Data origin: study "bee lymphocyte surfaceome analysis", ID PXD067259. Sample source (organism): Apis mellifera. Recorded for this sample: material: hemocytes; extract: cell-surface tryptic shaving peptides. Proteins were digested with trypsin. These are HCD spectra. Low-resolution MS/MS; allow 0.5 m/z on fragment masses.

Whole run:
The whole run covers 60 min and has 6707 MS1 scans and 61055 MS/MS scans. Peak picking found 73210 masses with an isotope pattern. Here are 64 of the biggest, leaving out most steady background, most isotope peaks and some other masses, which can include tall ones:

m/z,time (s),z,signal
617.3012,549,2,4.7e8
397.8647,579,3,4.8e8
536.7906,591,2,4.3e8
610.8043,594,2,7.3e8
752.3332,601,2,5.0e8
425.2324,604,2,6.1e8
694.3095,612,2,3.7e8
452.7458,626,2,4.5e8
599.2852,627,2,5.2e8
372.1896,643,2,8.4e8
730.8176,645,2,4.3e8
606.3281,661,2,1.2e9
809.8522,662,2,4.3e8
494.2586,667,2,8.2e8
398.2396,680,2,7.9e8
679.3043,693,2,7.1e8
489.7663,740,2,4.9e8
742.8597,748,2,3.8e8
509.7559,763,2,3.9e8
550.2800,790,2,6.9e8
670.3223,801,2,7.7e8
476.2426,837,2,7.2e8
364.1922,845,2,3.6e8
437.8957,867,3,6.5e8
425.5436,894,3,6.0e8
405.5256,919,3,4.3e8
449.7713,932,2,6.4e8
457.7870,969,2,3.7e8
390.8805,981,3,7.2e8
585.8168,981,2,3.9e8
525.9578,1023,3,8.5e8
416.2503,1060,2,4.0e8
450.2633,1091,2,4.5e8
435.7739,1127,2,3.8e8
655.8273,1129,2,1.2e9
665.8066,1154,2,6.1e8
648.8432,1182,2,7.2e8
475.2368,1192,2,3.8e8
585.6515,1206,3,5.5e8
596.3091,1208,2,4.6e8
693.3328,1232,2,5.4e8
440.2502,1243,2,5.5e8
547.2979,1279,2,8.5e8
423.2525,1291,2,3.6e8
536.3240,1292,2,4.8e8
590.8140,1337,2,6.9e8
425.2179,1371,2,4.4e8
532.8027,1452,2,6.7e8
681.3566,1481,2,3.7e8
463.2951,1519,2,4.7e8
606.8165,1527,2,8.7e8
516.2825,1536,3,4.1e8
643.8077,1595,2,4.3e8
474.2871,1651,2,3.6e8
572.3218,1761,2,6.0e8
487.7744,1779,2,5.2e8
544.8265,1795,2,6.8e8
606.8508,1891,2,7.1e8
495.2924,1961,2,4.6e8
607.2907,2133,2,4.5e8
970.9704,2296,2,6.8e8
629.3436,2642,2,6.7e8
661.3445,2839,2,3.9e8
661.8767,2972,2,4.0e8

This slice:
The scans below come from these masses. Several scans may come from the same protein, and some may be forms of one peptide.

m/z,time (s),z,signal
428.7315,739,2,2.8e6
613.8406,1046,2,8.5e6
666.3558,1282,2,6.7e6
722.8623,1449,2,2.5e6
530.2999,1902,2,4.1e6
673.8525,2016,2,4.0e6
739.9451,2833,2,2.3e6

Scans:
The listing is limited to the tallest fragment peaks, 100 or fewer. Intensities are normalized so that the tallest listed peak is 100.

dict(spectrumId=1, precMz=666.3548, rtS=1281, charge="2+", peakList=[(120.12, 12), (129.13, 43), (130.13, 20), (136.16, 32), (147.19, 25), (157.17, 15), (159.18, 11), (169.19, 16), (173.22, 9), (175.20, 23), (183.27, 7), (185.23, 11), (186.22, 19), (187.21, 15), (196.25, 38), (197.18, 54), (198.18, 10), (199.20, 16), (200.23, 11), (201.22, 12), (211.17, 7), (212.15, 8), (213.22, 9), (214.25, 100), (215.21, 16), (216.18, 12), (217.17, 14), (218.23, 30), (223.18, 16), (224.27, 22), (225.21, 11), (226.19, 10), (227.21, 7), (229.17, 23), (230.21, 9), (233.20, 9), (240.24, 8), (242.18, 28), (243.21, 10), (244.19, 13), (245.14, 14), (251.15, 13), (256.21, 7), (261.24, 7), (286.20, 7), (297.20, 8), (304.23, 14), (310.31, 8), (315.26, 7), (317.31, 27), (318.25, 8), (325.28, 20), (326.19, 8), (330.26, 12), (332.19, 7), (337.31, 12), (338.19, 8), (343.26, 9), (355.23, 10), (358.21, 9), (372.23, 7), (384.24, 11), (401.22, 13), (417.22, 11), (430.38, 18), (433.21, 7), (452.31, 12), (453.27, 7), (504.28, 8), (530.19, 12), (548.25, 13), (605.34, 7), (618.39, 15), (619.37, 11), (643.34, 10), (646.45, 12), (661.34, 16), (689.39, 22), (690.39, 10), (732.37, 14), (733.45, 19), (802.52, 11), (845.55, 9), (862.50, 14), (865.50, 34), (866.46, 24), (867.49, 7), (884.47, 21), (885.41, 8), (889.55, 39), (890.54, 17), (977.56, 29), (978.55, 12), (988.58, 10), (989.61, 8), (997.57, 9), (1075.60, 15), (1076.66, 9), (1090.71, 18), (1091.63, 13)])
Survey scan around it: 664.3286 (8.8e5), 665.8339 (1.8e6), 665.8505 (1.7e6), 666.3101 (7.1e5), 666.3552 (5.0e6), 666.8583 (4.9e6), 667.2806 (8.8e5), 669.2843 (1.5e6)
Candidates: {"QIIDESSEIVAK": "99%"}
Source protein: Pseudouridylate synthase 1 homolog (LOC551700, A0A7M7IL44)
Ions assigned: 147.19 y1 | 218.23 y2 | 317.31 y3 | 430.38 y4 | 646.45 y6 | 733.45 y7 | 862.50 y8 | 977.56 y9 | 1090.71 y10 | 242.18 b2 | 355.23 b3 | 129.13 y1-H2O | 201.22 y2-NH3 | 224.27 b2-H2O | 337.31 b3-H2O | 452.31 b4-H2O | 884.47 b8-H2O | 997.57 b9-H2O | 214.25 a2 | 978.55 y9 iso1 | 1091.63 y10 iso1

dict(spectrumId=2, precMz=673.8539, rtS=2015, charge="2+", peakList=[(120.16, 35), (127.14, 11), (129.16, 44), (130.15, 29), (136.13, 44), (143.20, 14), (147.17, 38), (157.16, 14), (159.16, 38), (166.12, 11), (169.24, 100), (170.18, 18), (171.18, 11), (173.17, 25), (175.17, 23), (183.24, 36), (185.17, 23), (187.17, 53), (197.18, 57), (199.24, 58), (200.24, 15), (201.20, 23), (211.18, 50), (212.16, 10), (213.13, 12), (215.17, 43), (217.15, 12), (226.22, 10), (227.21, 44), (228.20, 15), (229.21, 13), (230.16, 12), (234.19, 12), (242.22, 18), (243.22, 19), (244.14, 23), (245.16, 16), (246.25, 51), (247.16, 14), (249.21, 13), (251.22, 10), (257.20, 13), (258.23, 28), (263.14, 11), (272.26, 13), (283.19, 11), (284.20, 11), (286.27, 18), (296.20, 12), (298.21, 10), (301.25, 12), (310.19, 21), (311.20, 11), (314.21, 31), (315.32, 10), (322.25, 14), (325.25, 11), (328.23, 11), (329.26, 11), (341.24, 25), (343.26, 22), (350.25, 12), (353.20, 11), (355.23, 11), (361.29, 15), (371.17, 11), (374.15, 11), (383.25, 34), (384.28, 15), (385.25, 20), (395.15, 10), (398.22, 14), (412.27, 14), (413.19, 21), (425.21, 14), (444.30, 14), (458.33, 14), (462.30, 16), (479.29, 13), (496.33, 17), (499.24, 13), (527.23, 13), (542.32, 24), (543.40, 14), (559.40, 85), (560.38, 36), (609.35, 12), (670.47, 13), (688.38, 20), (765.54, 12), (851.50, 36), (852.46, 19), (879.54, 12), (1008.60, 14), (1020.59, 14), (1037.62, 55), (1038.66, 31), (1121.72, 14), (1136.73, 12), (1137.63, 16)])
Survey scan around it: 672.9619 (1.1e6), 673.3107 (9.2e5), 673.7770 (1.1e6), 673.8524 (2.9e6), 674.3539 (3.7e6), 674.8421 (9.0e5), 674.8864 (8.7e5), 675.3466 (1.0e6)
Candidates: {"IPVWYEPTDVK": "99%"}
Source protein: Pseudouridine-metabolizing bifunctional protein C1861.05 (LOC412233, A0A7M7MQ33)
Ions assigned: 147.17 y1 | 246.25 y2 | 361.29 y3 | 462.30 y4 | 559.40 y5 | 688.38 y6 | 851.50 y7 | 1037.62 y8 | 1136.73 y9 | 211.18 b2 | 310.19 b3 | 496.33 b4 | 129.16 y1-H2O | 343.26 y3-H2O | 444.30 y4-H2O | 542.32 y5-NH3 | 183.24 a2 | 136.13 imm. Y | 159.16 imm. W | 560.38 y5 iso1 | 852.46 y7 iso1 | 1038.66 y8 iso1

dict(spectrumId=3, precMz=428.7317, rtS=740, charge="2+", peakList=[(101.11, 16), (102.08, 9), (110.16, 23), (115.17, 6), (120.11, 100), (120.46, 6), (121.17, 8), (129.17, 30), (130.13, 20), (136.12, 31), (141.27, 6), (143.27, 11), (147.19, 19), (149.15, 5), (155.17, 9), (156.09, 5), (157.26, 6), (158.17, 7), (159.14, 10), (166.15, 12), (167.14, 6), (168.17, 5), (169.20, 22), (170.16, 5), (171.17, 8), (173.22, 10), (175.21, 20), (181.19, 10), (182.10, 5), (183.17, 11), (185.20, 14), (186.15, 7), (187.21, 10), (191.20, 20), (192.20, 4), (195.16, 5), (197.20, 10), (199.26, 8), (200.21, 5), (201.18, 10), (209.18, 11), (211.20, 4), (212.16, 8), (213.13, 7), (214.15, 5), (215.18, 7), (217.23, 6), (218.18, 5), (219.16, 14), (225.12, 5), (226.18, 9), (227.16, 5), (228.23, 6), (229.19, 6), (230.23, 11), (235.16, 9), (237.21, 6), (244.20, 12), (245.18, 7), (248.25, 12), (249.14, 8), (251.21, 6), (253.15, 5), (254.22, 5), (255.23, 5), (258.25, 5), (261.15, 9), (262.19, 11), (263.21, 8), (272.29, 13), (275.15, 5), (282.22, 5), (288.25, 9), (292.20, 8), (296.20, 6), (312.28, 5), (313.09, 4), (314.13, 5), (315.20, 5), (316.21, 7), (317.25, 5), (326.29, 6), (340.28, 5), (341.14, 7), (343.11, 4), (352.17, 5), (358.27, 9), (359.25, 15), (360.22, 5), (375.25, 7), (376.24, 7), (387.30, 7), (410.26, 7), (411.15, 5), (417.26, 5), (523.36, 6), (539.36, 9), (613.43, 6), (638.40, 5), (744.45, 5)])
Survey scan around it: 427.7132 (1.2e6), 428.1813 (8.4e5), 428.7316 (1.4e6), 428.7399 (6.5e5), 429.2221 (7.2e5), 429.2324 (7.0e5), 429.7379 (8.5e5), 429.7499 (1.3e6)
Candidates: {"FAVYQTK": "80%", "anything else": "20%"}
Source protein: LOW QUALITY PROTEIN: uncharacterized protein LOC412936 (LOC412936, A0A7M7MT23), if the peptide is right
Ions assigned: 147.19 y1 | 248.25 y2 | 539.36 y4 | 638.40 y5 | 219.16 b2 | 129.17 y1-H2O | 230.23 y2-H2O | 358.27 y3-H2O | 359.25 y3-NH3 | 201.18 b2-H2O | 191.20 a2 | 136.12 imm. Y | 360.22 y3-NH3 iso1

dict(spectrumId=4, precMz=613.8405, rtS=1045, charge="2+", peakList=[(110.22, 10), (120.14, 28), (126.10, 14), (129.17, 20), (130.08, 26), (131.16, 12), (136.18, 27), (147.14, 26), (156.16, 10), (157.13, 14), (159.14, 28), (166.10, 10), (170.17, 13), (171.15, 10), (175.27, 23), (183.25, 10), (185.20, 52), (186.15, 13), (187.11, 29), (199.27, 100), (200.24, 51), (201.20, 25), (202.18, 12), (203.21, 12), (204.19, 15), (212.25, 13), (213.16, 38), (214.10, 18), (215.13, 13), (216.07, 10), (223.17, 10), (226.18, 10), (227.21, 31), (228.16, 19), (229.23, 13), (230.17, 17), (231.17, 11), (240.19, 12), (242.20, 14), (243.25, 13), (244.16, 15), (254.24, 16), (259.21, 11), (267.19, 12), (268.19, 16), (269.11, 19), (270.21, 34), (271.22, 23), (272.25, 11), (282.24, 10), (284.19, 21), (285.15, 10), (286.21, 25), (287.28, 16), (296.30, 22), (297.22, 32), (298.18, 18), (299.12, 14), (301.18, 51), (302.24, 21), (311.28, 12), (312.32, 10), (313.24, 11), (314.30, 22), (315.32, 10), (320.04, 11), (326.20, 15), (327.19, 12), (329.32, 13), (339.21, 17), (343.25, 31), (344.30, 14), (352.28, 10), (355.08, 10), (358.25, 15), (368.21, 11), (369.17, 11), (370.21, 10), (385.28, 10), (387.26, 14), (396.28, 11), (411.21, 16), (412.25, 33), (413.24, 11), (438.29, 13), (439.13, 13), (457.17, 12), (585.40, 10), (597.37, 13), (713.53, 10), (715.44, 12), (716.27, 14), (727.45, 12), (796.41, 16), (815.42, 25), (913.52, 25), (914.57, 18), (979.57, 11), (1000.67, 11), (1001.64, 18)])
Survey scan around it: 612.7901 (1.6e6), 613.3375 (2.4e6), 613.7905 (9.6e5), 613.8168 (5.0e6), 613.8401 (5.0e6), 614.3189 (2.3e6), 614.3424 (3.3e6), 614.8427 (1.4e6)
Candidates: {"LISVVGNDQPGK": "99%"}
Source protein: Pseudouridine-metabolizing bifunctional protein C1861.05 (LOC412233, A0A7M7MQ33)
Ions assigned: 147.14 y1 | 204.19 y2 | 301.18 y3 | 715.44 y7 | 913.52 y9 | 1000.67 y10 | 227.21 b2 | 314.30 b3 | 129.17 y1-H2O | 130.08 y1-NH3 | 187.11 y2-NH3 | 284.19 y3-NH3 | 411.21 y4-H2O | 412.25 y4-NH3 | 796.41 y8-H2O | 296.30 b3-H2O | 199.27 a2 | 286.21 a3 | 385.28 a4 | 914.57 y9 iso1

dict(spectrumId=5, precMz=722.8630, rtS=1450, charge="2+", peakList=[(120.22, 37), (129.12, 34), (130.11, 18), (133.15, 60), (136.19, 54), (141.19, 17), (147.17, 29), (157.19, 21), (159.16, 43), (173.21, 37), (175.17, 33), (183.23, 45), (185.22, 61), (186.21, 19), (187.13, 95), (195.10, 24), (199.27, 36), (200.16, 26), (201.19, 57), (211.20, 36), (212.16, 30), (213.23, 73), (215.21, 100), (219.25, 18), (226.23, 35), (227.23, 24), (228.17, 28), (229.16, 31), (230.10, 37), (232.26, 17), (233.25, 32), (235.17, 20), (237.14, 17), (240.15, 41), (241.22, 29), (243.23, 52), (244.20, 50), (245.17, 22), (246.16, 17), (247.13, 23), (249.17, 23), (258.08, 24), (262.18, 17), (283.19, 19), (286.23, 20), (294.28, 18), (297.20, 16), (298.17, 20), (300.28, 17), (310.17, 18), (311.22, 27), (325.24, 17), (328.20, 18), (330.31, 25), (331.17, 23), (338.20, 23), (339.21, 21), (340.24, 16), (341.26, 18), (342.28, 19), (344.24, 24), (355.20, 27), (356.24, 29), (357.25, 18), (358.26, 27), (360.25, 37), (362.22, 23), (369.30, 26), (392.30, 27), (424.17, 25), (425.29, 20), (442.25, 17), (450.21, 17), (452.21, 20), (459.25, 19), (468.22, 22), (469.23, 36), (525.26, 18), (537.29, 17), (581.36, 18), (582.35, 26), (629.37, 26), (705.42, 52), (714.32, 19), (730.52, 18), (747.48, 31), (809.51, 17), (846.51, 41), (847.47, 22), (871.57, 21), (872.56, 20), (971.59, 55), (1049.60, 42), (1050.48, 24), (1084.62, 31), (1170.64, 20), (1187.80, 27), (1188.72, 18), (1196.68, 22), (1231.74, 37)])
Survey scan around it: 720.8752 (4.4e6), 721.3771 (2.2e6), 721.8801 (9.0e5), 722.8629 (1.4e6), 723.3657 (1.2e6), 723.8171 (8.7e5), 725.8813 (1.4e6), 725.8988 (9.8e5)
Candidates: {"QENNIVRPDFVN": "99%"}
Source protein: LOW QUALITY PROTEIN: uncharacterized protein LOC412936 (LOC412936, A0A7M7MT23)
Ions assigned: 133.15 y1 | 232.26 y2 | 747.48 y6 | 846.51 y7 | 537.29 y9++ | 1187.80 y10 | 258.08 b2 | 362.22 y3-NH3 | 240.15 b2-H2O | 355.20 b3-NH3 | 468.22 b4-H2O | 469.23 b4-NH3 | 581.36 b5-H2O | 582.35 b5-NH3 | 230.10 a2 | 344.24 a3 | 120.22 imm. F | 847.47 y7 iso1 | 1188.72 y10 iso1

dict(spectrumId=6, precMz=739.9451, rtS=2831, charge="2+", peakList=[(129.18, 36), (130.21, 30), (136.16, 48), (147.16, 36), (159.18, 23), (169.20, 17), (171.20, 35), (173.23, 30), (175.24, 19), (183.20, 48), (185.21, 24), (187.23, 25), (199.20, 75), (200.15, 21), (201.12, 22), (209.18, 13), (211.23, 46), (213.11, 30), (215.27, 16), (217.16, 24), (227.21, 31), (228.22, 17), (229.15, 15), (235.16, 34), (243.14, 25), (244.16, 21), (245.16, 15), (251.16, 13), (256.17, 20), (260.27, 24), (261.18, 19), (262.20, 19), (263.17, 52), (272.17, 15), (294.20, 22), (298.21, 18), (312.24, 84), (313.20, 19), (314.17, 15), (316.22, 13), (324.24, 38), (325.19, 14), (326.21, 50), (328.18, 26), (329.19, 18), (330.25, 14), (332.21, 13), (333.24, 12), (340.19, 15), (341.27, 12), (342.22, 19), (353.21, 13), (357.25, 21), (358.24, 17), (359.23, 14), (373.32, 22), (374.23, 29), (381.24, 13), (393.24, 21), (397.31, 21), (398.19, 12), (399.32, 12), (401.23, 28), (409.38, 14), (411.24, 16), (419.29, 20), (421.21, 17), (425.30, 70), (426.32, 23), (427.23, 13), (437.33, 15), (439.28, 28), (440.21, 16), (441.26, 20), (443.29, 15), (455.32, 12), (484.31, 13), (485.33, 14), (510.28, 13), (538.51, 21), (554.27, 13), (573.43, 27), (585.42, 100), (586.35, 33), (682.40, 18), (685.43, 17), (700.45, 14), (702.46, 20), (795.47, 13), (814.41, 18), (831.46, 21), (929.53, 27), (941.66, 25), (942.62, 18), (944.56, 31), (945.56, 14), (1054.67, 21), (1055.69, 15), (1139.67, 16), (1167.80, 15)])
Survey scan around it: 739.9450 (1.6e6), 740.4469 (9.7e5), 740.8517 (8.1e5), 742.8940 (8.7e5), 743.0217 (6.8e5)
Candidates: {"TPILIIQDPDLIK": "99%"}
Source protein: LOW QUALITY PROTEIN: uncharacterized protein LOC412936 (LOC412936, A0A7M7MT23)
Ions assigned: 147.16 y1 | 260.27 y2 | 373.32 y3 | 585.42 y5 | 700.45 y6 | 941.66 y8 | 1054.67 y9 | 1167.80 y10 | 199.20 b2 | 312.24 b3 | 425.30 b4 | 538.51 b5 | 129.18 y1-H2O | 682.40 y6-H2O | 294.20 b3-H2O | 171.20 a2 | 397.31 a4 | 426.32 b4 iso1 | 586.35 y5 iso1 | 942.62 y8 iso1 | 1055.69 y9 iso1

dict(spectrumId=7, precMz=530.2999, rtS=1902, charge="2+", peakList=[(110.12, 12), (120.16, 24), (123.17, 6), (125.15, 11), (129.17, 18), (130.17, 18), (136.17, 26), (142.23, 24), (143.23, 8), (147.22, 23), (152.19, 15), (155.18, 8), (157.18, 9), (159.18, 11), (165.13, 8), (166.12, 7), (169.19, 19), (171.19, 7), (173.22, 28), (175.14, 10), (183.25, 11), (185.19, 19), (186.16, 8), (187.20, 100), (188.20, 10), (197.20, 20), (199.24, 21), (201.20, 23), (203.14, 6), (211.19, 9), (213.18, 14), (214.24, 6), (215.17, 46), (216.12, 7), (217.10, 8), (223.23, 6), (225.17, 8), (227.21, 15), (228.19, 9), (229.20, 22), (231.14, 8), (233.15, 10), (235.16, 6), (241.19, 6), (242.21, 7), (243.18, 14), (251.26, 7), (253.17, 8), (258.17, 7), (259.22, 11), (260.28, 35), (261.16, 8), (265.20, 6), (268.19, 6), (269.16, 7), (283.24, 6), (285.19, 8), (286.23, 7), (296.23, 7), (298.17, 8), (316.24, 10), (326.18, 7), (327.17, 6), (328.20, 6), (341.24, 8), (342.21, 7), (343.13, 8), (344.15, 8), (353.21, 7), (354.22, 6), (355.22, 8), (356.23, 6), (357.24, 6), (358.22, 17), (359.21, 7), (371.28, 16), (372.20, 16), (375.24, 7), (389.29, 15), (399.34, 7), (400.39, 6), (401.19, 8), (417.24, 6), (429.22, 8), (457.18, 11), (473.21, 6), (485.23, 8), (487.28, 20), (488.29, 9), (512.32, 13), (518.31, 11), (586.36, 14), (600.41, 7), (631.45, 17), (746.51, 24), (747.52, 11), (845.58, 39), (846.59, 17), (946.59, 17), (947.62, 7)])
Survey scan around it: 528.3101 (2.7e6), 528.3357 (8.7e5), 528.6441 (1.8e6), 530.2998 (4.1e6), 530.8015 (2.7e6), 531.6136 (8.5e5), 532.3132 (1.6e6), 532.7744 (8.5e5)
Candidates: {"LTVDLEEIK": "99%"}
Source protein: Pseudouridine-metabolizing bifunctional protein C1861.05 (LOC412233, A0A7M7MQ33)
Ions assigned: 147.22 y1 | 260.28 y2 | 389.29 y3 | 518.31 y4 | 631.45 y5 | 316.24 y5++ | 746.51 y6 | 845.58 y7 | 946.59 y8 | 215.17 b2 | 429.22 b4 | 129.17 y1-H2O | 242.21 y2-H2O | 371.28 y3-H2O | 197.20 b2-H2O | 296.23 b3-H2O | 187.20 a2 | 747.52 y6 iso1 | 846.59 y7 iso1 | 947.62 y8 iso1

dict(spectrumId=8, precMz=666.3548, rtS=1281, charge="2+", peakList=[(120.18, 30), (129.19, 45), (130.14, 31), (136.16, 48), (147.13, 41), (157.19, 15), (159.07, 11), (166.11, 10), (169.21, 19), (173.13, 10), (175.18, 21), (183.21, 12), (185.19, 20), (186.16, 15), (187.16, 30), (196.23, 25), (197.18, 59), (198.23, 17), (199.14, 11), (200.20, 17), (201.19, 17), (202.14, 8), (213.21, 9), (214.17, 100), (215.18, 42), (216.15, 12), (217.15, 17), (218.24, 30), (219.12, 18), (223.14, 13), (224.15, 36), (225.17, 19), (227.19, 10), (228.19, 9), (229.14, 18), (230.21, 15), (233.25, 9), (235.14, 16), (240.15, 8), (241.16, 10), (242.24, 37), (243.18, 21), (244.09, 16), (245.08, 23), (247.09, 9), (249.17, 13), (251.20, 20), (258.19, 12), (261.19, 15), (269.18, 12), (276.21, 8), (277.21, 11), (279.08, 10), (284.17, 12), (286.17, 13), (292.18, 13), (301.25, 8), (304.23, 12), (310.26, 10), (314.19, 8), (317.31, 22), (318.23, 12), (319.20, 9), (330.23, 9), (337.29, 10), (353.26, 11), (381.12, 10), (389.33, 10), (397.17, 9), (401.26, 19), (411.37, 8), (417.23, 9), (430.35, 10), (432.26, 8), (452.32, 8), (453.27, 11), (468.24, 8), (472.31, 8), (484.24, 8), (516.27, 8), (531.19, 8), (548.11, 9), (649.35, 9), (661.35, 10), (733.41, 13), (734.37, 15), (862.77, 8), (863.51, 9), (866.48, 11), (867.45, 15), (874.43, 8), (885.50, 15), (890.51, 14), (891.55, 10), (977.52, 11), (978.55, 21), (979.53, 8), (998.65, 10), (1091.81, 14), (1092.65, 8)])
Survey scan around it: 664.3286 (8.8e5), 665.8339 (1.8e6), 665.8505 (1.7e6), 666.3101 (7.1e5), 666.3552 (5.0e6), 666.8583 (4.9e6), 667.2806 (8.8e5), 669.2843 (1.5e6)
The same precursor as scan 1 and at about the same time. The peaks in common include that scan's b2, y1, y2, y3, y4, y7 and y9.
Candidates: {"QIIDESSEIVAK": "99%"}
Source protein: Pseudouridylate synthase 1 homolog (LOC551700, A0A7M7IL44)
Ions assigned: 147.13 y1 | 218.24 y2 | 317.31 y3 | 430.35 y4 | 733.41 y7 | 977.52 y9 | 242.24 b2 | 129.19 y1-H2O | 200.20 y2-H2O | 201.19 y2-NH3 | 224.15 b2-H2O | 337.29 b3-H2O | 452.32 b4-H2O | 453.27 b4-NH3 | 885.50 b8-NH3 | 214.17 a2

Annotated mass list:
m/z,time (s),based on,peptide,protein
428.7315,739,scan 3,FAVYQTK (uncertain),"LOW QUALITY PROTEIN: uncharacterized protein LOC412936 (A0A7M7MT23), if the peptide is right"
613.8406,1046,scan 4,LISVVGNDQPGK,Pseudouridine-metabolizing bifunctional protein C1861.05 (A0A7M7MQ33)
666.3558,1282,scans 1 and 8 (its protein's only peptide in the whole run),QIIDESSEIVAK,Pseudouridylate synthase 1 homolog (A0A7M7IL44) (rests on one peptide)
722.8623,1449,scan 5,QENNIVRPDFVN,LOW QUALITY PROTEIN: uncharacterized protein LOC412936 (A0A7M7MT23)
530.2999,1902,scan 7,LTVDLEEIK,Pseudouridine-metabolizing bifunctional protein C1861.05 (A0A7M7MQ33)
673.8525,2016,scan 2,IPVWYEPTDVK,Pseudouridine-metabolizing bifunctional protein C1861.05 (A0A7M7MQ33)
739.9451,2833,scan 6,TPILIIQDPDLIK,LOW QUALITY PROTEIN: uncharacterized protein LOC412936 (A0A7M7MT23)

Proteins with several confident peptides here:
- Scans 2, 4 and 7: 3 peptides of Pseudouridine-metabolizing bifunctional protein C1861.05 (LOC412233, A0A7M7MQ33). These scans cover residues 409-420, 508-518 and 560-568 of its 692 residues.
- Scans 5 and 6: 2 peptides of LOW QUALITY PROTEIN: uncharacterized protein LOC412936 (LOC412936, A0A7M7MT23). These scans cover residues 1082-1094 and 1263-1274 of its 1508 residues. Scan 3 may belong here too.